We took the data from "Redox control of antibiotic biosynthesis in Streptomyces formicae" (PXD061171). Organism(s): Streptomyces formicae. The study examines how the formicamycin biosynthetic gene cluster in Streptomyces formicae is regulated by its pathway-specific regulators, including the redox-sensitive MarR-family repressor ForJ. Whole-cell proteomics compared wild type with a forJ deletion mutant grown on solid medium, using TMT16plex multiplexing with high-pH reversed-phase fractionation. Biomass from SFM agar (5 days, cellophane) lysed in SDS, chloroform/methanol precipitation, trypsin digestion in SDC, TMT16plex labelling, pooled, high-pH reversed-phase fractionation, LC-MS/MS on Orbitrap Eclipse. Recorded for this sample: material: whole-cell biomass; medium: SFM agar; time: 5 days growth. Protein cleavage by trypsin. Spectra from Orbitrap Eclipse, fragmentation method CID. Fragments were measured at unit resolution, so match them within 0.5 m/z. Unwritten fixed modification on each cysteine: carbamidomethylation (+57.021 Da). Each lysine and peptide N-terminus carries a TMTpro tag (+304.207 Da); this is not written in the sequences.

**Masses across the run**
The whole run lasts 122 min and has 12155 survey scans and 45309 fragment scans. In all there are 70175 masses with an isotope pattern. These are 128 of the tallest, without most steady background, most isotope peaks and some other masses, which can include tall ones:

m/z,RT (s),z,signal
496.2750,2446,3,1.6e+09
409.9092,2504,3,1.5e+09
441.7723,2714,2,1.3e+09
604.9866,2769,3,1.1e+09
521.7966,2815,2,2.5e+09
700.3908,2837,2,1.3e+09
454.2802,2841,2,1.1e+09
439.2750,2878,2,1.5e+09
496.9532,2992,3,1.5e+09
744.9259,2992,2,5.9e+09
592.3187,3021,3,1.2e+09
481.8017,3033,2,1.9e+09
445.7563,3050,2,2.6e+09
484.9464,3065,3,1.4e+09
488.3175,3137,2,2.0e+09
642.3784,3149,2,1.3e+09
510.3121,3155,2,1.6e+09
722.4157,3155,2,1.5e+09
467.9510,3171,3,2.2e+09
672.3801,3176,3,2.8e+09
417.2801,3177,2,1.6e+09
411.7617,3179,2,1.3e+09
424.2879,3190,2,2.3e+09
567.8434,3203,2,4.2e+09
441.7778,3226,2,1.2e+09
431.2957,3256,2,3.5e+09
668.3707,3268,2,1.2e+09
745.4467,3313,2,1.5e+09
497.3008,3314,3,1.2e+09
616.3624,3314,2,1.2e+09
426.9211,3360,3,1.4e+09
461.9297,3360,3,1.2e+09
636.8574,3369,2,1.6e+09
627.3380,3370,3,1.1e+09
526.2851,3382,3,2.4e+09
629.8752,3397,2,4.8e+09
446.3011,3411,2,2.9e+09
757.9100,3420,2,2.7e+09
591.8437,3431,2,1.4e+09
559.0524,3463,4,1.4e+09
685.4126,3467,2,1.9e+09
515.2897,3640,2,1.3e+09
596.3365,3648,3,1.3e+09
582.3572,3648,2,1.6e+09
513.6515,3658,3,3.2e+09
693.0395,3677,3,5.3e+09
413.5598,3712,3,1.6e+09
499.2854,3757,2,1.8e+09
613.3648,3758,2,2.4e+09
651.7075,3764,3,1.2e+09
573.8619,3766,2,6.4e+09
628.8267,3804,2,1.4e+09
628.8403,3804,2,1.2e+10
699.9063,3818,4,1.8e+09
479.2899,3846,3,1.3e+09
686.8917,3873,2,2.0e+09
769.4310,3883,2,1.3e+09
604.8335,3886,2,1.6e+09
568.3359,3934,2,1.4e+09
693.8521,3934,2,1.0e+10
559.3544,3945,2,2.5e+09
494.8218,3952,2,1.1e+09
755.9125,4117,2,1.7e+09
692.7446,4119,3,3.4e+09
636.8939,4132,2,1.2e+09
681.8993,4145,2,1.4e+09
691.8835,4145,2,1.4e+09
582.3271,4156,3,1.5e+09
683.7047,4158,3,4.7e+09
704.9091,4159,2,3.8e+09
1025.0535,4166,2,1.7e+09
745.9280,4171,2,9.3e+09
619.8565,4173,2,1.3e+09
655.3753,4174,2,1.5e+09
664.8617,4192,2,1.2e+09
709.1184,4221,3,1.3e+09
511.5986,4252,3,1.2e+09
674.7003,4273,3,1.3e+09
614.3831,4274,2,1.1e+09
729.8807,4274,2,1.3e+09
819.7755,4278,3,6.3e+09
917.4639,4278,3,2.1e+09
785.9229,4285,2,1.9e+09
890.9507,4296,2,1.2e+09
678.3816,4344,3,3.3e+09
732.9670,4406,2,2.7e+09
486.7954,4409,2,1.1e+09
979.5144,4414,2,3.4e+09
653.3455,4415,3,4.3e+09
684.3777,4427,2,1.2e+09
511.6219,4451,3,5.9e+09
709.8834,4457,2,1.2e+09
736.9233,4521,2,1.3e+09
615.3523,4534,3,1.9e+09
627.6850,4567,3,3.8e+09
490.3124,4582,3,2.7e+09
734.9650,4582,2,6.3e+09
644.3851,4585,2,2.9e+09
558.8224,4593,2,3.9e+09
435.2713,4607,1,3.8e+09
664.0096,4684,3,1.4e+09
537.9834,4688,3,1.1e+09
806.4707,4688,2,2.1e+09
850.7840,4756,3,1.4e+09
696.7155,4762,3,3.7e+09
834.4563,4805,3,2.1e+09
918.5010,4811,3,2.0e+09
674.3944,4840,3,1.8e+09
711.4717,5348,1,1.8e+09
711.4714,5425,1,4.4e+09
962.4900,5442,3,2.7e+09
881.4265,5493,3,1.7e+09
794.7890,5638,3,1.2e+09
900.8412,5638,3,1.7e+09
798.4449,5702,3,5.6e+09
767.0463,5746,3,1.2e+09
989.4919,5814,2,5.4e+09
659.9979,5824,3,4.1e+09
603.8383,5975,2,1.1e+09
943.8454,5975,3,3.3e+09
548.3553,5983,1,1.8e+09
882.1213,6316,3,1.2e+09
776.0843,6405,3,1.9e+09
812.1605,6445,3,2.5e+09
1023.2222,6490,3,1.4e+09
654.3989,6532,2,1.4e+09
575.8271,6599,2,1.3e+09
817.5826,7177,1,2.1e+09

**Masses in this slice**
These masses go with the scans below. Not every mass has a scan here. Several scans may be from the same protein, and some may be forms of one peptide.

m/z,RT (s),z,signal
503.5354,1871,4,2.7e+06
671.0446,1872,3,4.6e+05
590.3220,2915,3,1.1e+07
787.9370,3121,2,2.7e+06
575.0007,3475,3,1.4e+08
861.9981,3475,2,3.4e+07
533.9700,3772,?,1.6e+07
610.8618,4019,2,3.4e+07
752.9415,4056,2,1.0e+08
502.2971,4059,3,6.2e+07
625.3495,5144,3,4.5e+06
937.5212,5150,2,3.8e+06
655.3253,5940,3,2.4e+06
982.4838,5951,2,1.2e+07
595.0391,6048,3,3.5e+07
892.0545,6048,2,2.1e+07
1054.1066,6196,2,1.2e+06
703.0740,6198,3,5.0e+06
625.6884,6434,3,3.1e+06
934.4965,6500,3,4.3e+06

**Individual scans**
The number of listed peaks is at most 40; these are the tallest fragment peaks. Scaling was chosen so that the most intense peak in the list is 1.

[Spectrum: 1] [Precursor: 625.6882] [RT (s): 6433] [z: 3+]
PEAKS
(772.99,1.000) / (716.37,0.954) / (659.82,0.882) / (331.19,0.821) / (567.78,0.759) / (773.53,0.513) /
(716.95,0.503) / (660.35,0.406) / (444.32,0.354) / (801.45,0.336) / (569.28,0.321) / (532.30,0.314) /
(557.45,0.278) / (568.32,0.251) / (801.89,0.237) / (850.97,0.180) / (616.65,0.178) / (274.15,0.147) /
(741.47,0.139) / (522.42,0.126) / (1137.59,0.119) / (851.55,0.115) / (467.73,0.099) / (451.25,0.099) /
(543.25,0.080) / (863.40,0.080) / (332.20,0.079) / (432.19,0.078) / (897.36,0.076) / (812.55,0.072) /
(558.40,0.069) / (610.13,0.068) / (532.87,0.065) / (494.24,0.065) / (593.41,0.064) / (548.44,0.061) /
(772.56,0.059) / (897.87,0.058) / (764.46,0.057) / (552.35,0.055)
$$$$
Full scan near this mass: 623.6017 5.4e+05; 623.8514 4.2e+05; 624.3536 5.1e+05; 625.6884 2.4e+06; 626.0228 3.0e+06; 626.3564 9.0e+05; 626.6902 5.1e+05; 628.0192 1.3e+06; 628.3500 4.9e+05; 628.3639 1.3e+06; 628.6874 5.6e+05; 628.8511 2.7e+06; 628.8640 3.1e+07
Putative IDs: {"TAGDDVAEALALLGVR": "90%"}
Protein: CobN component of cobalt chelatase involved in B12 biosynthesis (KY5_6081c, A0A291QHA5)
Annotated peaks:
b13(2+): 772.99
b12(2+): 716.37
b11(2+): 659.82
y3: 331.19
b9(2+): 567.78
y4: 444.32
b14(2+): 801.45
b8(2+): 532.30
y5: 557.45
b15(2+): 850.97
y2: 274.15
y7: 741.47
b7(2+): 467.73
b6: 863.40
b6(2+): 432.19
y8: 812.55
y5 M+1: 558.40
b5: 764.46

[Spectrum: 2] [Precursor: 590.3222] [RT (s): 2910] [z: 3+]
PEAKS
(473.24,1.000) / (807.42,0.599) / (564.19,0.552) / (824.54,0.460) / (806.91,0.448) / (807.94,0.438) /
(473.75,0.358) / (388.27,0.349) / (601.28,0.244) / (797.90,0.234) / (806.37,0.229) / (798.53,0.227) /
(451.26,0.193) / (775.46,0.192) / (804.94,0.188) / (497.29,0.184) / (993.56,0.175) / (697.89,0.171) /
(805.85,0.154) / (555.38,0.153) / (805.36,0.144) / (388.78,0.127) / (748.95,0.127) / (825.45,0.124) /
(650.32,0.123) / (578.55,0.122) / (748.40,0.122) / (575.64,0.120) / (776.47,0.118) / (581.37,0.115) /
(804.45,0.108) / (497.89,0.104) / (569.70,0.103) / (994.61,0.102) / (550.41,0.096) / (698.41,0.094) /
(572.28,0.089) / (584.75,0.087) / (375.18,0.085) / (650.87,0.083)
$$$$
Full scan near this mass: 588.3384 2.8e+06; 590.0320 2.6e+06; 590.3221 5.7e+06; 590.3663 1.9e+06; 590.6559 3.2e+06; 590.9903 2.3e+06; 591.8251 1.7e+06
Putative IDs: {"AYIGDSTRPETVR": "75%"}
Protein: CobN component of cobalt chelatase involved in B12 biosynthesis (KY5_6081c, A0A291QHA5), if the peptide is right
Annotated peaks:
y8(2+): 473.24
b5: 824.54
y5: 601.28
b12(2+): 797.90
b5-18: 806.37
b5 M+1: 825.45
b11(2+): 748.40
b7-18(2+): 497.89
y3: 375.18

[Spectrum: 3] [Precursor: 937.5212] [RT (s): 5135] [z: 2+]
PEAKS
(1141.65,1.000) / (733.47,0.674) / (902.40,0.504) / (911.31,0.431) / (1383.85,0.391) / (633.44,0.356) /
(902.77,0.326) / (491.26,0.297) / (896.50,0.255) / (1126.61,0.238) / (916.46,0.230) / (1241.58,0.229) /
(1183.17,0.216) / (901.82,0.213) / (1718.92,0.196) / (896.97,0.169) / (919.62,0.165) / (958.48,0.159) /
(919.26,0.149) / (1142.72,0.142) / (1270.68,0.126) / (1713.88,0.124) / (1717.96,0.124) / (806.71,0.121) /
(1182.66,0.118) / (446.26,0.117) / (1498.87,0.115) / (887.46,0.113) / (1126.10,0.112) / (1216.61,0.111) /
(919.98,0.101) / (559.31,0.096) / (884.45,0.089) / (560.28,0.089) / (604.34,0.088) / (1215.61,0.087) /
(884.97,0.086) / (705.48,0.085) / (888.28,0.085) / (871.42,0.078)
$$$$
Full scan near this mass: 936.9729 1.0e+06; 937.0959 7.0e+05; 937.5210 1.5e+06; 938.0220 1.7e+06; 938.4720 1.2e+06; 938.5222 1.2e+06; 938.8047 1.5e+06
Putative IDs: {"ADLEPGAPADFVLVR": "99%"}
Protein: Cytosine deaminase (KY5_6834c, A0A291QJV0)
Annotated peaks:
y11: 1141.65
b4: 733.47
y13: 1383.85
y5: 633.44
b2: 491.26
b9: 1126.61
y8: 916.46
b10: 1241.58
b7: 958.48
y11 M+1: 1142.72
y12: 1270.68
y14: 1498.87
b6: 887.46
b3: 604.34
a4: 705.48

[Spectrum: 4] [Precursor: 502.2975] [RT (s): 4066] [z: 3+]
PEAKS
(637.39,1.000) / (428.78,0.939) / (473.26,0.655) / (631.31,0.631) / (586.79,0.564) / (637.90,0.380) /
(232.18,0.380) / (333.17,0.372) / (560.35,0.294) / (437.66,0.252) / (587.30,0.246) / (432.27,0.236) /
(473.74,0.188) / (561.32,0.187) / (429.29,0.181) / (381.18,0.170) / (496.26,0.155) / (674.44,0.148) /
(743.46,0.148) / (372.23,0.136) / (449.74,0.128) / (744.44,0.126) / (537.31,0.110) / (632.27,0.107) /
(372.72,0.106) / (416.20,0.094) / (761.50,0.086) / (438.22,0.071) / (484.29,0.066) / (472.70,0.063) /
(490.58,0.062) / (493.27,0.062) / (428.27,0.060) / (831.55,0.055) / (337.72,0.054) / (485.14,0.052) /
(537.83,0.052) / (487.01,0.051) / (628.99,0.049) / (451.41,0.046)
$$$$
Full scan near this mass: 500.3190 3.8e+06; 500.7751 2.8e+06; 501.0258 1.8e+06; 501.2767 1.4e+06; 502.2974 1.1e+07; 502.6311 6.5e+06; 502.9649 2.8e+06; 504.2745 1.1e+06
Putative IDs: {"GGAALSIAQVTGR": "99%"}
Protein: Signal recognition particle protein (ffh, A0A291QGU9)
Annotated peaks:
b11(2+): 637.39
b7-18(2+): 428.78
y6: 631.31
b10(2+): 586.79
y2: 232.18
y3: 333.17
y5: 560.35
b7(2+): 437.66
y4: 432.27
b8(2+): 473.74
b6(2+): 381.18
precursor-18(3+): 496.26
b5: 674.44
b6-18: 743.46
b6-18(2+): 372.23
b9(2+): 537.31
y6 M+1: 632.27
y8(2+): 416.20
b6: 761.50
y9(2+): 472.70
y8: 831.55
b5(2+): 337.72

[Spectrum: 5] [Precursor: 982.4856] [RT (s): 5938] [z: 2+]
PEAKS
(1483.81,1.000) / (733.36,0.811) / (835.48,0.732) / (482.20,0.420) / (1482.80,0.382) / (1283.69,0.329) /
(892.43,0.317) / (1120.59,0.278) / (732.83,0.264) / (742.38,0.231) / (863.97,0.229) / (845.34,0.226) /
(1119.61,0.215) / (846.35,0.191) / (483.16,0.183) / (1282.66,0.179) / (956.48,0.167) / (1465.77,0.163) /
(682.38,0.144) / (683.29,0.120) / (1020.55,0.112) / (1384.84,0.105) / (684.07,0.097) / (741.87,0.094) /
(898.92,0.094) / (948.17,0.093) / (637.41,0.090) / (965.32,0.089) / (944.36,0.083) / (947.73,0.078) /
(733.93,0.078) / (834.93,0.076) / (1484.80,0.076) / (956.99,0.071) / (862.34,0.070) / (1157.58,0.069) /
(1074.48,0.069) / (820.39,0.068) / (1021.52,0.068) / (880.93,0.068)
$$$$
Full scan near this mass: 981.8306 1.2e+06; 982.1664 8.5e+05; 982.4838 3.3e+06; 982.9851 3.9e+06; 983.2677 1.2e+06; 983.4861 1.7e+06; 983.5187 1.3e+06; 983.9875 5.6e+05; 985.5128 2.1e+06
Putative IDs: {"TDADLAEVYTVWGGY": "90%"}
Protein: CobN component of cobalt chelatase involved in B12 biosynthesis (KY5_6081c, A0A291QHA5)
Annotated peaks:
y4: 482.20
b11: 1482.80
y7: 845.34
b8: 1119.61
y4 M+1: 483.16
b9: 1282.66
y6: 682.38
b7: 1020.55
y8: 944.36
b5: 820.39
b7 M+1: 1021.52

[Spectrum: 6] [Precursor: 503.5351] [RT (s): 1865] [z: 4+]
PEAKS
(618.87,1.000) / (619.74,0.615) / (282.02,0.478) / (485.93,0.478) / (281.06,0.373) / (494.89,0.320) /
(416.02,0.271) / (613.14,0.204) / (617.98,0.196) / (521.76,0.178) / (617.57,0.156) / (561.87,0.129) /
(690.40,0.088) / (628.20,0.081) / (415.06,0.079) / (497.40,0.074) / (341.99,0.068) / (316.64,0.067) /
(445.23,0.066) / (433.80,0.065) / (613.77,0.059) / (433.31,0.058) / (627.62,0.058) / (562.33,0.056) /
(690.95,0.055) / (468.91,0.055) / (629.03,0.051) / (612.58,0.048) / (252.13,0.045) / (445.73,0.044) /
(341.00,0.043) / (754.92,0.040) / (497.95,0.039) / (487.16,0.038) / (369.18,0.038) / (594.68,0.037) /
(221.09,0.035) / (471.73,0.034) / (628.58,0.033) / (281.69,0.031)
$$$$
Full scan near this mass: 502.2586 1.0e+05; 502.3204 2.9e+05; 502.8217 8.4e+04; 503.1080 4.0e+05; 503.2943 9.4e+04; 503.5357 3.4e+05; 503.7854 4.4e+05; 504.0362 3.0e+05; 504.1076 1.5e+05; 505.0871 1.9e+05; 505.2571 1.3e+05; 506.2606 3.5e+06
Putative IDs: {"KQQEQEEATRR": "99%"}
Protein: Signal recognition particle protein (ffh, A0A291QGU9)
Annotated peaks:
b10(3+): 613.14
b4(2+): 561.87
b6(2+): 690.40
y5(2+): 316.64
y7(2+): 445.23
b7(2+): 754.92

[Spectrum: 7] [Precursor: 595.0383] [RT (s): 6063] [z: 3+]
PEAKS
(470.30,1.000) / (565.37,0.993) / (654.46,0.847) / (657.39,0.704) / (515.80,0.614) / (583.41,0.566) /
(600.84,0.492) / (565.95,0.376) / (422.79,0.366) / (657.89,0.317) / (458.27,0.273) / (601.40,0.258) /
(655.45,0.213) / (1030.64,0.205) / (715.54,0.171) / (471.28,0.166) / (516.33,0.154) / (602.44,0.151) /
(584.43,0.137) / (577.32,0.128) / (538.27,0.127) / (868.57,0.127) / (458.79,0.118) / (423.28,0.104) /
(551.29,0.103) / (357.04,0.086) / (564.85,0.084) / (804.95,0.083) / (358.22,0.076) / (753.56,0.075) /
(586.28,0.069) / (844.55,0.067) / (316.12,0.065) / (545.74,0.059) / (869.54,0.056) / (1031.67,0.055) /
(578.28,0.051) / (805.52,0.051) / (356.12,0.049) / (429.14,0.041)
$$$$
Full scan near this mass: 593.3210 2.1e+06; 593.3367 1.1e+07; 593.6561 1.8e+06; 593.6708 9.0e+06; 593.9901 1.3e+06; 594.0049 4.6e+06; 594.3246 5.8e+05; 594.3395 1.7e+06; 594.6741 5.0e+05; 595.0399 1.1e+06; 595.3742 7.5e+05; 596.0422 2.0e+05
Putative IDs: {"IALLEADVALPVVR": "99%"}
Protein: Signal recognition particle protein (ffh, A0A291QGU9)
Annotated peaks:
y4: 470.30
b8(2+) or y5-18: 565.37
y6: 654.46
b10(2+): 657.39
b7(2+): 515.80
y5: 583.41
b9(2+): 600.84
b5(2+): 422.79
b6(2+): 458.27
y6 M+1: 655.45
b7: 1030.64
b4: 715.54
y4 M+1: 471.28
y8: 868.57
b13(2+): 804.95
y7: 753.56
b5: 844.55
y8 M+1: 869.54
b7 M+1: 1031.67

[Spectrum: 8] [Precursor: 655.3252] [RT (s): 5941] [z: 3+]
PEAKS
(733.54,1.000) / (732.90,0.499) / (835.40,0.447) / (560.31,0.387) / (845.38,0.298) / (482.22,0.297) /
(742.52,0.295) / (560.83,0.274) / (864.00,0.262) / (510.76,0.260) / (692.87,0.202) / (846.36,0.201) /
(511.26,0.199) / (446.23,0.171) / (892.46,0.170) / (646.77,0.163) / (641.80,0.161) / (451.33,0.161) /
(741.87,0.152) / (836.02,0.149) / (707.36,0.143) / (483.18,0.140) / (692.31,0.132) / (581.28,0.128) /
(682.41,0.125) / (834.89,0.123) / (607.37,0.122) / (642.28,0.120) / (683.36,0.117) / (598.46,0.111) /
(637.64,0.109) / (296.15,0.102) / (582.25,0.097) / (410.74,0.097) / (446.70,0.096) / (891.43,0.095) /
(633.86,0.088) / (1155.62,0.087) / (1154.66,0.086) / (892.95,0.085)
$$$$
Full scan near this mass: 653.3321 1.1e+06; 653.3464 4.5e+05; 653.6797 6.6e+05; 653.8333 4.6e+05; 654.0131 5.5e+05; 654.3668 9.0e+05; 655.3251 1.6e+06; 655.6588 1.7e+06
Same neutral mass as scan 5, in a different charge state and at about the same time. Recurring here: that scan's y4, y6 and y7.
Putative IDs: {"TDADLAEVYTVWGGY": "90%"}
Protein: CobN component of cobalt chelatase involved in B12 biosynthesis (KY5_6081c, A0A291QHA5)
Annotated peaks:
b11-18(2+): 732.90
b12(2+): 835.40
b8(2+): 560.31
y7: 845.38
y4: 482.22
b7(2+): 510.76
y7 M+1: 846.36
b9(2+): 641.80
b11(2+): 741.87
b4: 707.36
b10(2+): 692.31
y5: 581.28
y6: 682.41
y3: 296.15
b6: 891.43

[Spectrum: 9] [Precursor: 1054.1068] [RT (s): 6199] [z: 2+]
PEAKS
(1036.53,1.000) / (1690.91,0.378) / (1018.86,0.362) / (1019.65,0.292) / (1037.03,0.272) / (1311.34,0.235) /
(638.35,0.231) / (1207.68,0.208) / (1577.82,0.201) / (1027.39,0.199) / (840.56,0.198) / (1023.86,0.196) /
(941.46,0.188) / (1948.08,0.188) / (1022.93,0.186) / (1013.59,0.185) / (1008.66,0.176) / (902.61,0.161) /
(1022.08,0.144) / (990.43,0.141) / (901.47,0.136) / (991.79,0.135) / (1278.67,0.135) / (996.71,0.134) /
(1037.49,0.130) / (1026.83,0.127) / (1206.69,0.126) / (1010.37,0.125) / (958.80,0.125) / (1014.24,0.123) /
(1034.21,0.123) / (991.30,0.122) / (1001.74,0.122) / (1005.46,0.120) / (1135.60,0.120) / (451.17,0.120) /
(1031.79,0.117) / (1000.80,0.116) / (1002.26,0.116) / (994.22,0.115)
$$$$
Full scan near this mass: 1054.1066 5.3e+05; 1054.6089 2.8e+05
Putative IDs: {"IIGELAAGQLYVSELAR": "60%"}
Protein: Transcriptional regulator, ArsR family (KY5_6026c, A0A291QHT7), if the peptide is right
Annotated peaks:
b6: 901.47
y11: 1206.69
y10: 1135.60

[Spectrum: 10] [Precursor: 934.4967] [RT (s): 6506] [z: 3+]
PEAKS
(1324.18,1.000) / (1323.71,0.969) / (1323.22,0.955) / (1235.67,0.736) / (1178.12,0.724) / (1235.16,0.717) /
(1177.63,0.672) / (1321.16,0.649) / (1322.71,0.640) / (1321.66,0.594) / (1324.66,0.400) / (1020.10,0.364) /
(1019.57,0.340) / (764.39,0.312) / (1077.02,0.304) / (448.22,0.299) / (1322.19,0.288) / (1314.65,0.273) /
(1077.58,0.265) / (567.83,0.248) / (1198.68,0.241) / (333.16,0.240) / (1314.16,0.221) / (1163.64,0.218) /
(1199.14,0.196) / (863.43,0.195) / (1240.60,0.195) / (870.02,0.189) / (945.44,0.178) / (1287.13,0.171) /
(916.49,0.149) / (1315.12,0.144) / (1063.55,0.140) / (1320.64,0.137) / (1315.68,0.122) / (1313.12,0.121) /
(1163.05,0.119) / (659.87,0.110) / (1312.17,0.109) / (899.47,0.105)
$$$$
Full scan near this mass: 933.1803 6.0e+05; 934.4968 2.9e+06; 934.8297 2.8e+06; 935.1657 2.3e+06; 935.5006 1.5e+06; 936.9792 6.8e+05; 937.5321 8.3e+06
Compared with scan 1, this peptide measures about 926.43 Da heavier. The peaks in common include scan 1's b5, b6 and b11(2+). Shifted by that mass, divided by the ion's charge: scan 1's b15(2+) to 1314.65 (b23(2+) here).
Putative IDs: {"TAGDDVAEALALLGVRPVWDDASR": "90%"}
Protein: CobN component of cobalt chelatase involved in B12 biosynthesis (KY5_6081c, A0A291QHA5)
Annotated peaks:
b20(2+): 1178.12
b21(2+): 1235.16
y19(2+): 1019.57
b5: 764.39
y20(2+): 1077.02
y4: 448.22
b23(2+): 1314.65
y23(2+): 1198.68
y3: 333.16
b6: 863.43
y11-17: 1240.60
y16(2+): 870.02
y8: 945.44
b7-18: 916.49
b8: 1063.55
y22(2+): 1163.05
b11(2+): 659.87

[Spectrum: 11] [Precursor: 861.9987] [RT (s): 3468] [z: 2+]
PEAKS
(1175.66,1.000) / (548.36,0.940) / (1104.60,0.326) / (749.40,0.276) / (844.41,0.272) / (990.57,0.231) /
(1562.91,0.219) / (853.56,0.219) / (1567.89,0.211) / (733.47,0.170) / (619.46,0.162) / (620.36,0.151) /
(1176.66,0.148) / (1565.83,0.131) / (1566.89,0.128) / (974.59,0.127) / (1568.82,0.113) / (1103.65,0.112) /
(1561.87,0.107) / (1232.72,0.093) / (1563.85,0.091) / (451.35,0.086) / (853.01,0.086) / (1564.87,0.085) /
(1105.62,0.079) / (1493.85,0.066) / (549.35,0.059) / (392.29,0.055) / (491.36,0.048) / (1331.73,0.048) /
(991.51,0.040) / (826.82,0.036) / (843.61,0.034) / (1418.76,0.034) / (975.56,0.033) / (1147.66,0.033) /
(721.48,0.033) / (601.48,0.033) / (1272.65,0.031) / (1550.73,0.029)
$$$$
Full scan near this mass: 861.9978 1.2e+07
Putative IDs: {"SVEELQNAPK": "99%"}
Protein: Putative secreted protein (KY5_5925c, A0A291QHM0)
Annotated peaks:
b8: 1175.66
y2: 548.36
b7: 1104.60
b4: 749.40
b5-18 or y5-17: 844.41
b6: 990.57
y4: 733.47
y3: 619.46
b3: 620.36
b8 M+1: 1176.66
y6: 974.59
y7: 1103.65
y8: 1232.72
y1: 451.35
precursor-18(2+): 853.01
b7 M+1: 1105.62
y2 M+1: 549.35
b1: 392.29
b2: 491.36
y9: 1331.73
b6 M+1: 991.51
y5-18: 843.61
y6 M+1: 975.56
a8: 1147.66
a4: 721.48
y3-18: 601.48
b9: 1272.65

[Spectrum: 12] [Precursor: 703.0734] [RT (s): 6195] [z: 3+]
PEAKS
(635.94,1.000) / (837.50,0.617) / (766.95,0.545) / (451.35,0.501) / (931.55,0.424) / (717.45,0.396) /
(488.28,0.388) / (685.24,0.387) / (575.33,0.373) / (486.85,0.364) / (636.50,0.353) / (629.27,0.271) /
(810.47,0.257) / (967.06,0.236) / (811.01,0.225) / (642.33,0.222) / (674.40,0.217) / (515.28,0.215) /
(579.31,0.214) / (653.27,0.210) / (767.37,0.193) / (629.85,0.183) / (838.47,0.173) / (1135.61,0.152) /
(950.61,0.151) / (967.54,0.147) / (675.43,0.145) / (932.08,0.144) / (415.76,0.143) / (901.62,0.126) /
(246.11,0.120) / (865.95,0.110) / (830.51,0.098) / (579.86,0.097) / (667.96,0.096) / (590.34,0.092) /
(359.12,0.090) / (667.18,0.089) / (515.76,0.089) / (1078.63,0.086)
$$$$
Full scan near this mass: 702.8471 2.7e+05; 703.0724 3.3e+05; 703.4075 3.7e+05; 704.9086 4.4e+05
Putative IDs: {"IIGELAAGQLYVSELAR": "99%"}
Protein: Transcriptional regulator, ArsR family (KY5_6026c, A0A291QHT7)
Annotated peaks:
b10(2+): 635.94
y7: 837.50
b12(2+): 766.95
b6(2+): 451.35
b15(2+): 931.55
b4 or b11(2+): 717.45
y4: 488.28
y5: 575.33
b7(2+): 486.85
b13(2+): 810.47
b16(2+): 967.06
y6: 674.40
b8(2+): 515.28
b9(2+): 579.31
y7 M+1: 838.47
y10: 1135.61
y8: 950.61
b5(2+): 415.76
b6: 901.62
y2: 246.11
b5: 830.51
y3: 359.12
y9: 1078.63

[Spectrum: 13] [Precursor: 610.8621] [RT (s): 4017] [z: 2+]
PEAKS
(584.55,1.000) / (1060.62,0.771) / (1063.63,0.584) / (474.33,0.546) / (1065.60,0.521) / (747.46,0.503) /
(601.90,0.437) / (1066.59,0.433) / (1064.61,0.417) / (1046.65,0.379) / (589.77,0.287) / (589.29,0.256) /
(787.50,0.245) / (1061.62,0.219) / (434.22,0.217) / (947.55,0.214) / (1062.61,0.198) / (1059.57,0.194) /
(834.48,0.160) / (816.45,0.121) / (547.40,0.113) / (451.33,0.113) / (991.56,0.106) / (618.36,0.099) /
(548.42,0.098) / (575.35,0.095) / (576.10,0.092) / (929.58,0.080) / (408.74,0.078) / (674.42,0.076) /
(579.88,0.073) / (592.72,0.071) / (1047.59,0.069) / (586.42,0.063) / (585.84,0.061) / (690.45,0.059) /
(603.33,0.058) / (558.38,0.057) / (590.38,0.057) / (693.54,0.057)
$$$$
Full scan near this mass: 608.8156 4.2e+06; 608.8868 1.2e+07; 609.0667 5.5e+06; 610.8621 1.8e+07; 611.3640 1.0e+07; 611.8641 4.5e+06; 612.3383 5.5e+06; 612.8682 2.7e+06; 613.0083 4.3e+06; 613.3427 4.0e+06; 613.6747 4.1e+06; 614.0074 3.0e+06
Putative IDs: {"ELAESLVR": "99%"}
Protein: Lactate 2-monooxygenase (KY5_0994, A0A291Q327)
Annotated peaks:
y4: 474.33
b4: 747.46
precursor-18(2+): 601.90
b7: 1046.65
y7: 787.50
b1: 434.22
b6: 947.55
b5: 834.48
b5-18: 816.45
b2: 547.40
b3: 618.36
b6-18: 929.58
y6: 674.42
b7 M+1: 1047.59
y5-17: 586.42
y5: 603.33

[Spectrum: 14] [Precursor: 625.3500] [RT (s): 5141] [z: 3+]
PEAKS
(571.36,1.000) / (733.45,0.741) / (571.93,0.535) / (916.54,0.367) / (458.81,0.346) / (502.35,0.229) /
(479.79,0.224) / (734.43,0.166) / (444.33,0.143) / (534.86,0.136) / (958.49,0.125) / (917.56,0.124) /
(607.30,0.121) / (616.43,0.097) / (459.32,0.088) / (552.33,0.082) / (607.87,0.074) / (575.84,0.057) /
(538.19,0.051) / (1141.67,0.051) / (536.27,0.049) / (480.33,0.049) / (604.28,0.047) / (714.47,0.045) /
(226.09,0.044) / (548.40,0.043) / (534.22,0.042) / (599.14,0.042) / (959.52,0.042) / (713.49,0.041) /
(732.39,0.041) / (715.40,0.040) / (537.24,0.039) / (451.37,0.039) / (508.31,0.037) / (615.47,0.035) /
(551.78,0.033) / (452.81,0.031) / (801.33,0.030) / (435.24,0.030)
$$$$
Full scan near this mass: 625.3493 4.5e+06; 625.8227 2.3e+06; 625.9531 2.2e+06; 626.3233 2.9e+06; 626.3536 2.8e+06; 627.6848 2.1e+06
The same neutral mass as scan 3, in a different charge state and at about the same time. The peaks in common include that scan's b3, b4, b7, y8 and y11.
Putative IDs: {"ADLEPGAPADFVLVR": "60%"}
Protein: Cytosine deaminase (KY5_6834c, A0A291QJV0), if the peptide is right
Annotated peaks:
y11(2+): 571.36
b4: 733.45
y8: 916.54
y8(2+): 458.81
b7(2+): 479.79
b4 M+1: 734.43
b6(2+): 444.33
b7: 958.49
y8 M+1: 917.56
y5-17: 616.43
y11: 1141.67
b3: 604.28
b7 M+1: 959.52
y5-18: 615.47

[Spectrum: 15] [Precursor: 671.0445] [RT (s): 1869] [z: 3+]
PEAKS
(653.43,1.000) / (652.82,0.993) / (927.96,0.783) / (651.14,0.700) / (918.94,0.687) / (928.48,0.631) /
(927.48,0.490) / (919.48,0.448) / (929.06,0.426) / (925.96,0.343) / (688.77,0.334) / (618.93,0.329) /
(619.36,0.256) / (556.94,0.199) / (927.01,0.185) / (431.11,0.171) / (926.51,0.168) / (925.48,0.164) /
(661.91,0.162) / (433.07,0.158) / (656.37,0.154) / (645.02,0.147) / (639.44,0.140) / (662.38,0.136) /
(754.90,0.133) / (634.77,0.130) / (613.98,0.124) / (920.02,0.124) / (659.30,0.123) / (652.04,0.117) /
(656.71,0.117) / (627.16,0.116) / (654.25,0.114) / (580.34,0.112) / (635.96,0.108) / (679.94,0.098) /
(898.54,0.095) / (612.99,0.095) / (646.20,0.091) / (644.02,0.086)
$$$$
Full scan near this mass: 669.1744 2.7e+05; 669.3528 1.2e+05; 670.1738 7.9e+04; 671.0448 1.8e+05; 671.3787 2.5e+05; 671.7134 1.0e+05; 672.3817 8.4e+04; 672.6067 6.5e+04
Putative IDs: {"KQQEQEEATRR": "90%"}
Protein: Signal recognition particle protein (ffh, A0A291QGU9)
Annotated peaks:
b10(2+): 918.94
b7(2+): 754.90

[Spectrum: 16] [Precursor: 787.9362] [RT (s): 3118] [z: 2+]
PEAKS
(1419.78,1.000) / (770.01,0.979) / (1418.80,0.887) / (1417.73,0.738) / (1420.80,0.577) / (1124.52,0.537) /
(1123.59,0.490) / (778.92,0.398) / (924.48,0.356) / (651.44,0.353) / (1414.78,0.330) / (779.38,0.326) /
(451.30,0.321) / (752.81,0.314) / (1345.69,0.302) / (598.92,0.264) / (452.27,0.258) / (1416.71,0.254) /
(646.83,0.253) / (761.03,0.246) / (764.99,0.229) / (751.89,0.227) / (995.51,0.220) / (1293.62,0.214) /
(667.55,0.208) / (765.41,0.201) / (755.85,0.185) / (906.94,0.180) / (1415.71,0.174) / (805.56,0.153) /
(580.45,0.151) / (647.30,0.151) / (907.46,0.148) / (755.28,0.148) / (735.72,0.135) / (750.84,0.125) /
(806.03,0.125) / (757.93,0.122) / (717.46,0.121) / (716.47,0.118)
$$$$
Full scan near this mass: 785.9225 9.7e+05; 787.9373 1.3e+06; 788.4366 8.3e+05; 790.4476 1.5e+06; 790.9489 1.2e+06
Putative IDs: {"FSQQEAEK": "98%"}
Protein: Signal recognition particle protein (ffh, A0A291QGU9)
Annotated peaks:
b7: 1124.52
y7: 1123.59
precursor-18(2+): 778.92
b5: 924.48
y3: 651.44
y1: 451.30
b1: 452.27
b6: 995.51
b3: 667.55
y2: 580.45
b5-17: 907.46

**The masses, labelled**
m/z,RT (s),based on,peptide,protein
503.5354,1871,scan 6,KQQEQEEATRR,ffh
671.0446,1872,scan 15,KQQEQEEATRR,ffh
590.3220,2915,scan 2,AYIGDSTRPETVR (uncertain),"CobN component of cobalt chelatase involved in B12 biosynthesis (A0A291QHA5), if the peptide is right"
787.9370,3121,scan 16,FSQQEAEK,ffh
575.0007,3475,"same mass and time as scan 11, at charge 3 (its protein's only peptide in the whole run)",SVEELQNAPK,Putative secreted protein (A0A291QHM0) (rests on one peptide)
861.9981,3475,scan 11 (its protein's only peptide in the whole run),SVEELQNAPK,Putative secreted protein (A0A291QHM0) (rests on one peptide)
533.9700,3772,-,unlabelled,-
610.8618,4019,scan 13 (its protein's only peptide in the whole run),ELAESLVR,Lactate 2-monooxygenase (A0A291Q327) (rests on one peptide)
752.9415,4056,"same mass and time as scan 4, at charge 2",GGAALSIAQVTGR,ffh
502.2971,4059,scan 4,GGAALSIAQVTGR,ffh
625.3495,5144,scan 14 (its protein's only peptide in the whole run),ADLEPGAPADFVLVR (uncertain),"Cytosine deaminase (A0A291QJV0), if the peptide is right (rests on one peptide)"
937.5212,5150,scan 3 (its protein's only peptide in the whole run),ADLEPGAPADFVLVR,Cytosine deaminase (A0A291QJV0) (rests on one peptide)
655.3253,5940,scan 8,TDADLAEVYTVWGGY,CobN component of cobalt chelatase involved in B12 biosynthesis (A0A291QHA5)
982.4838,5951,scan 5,TDADLAEVYTVWGGY,CobN component of cobalt chelatase involved in B12 biosynthesis (A0A291QHA5)
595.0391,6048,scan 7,IALLEADVALPVVR,ffh
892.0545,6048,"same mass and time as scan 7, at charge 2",IALLEADVALPVVR,ffh
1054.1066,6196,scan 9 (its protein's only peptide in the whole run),IIGELAAGQLYVSELAR (uncertain),"Transcriptional regulator, ArsR family (A0A291QHT7), if the peptide is right (rests on one peptide)"
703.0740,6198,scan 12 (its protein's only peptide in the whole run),IIGELAAGQLYVSELAR,"Transcriptional regulator, ArsR family (A0A291QHT7) (rests on one peptide)"
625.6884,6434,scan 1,TAGDDVAEALALLGVR,CobN component of cobalt chelatase involved in B12 biosynthesis (A0A291QHA5)
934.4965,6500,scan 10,TAGDDVAEALALLGVRPVWDDASR,CobN component of cobalt chelatase involved in B12 biosynthesis (A0A291QHA5)

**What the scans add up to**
- Scans 1, 5, 8 and 10: 3 peptides of CobN component of cobalt chelatase involved in B12 biosynthesis (KY5_6081c, A0A291QHA5). These scans cover residues 927-950 and 1052-1066 of its 1266 residues. Scan 2 may belong here too.
- Scans 4, 6, 7, 15 and 16: 4 peptides of Signal recognition particle protein (ffh, A0A291QGU9). These scans cover residues 36-49, 258-270, 313-320 and 475-485 of its 517 residues.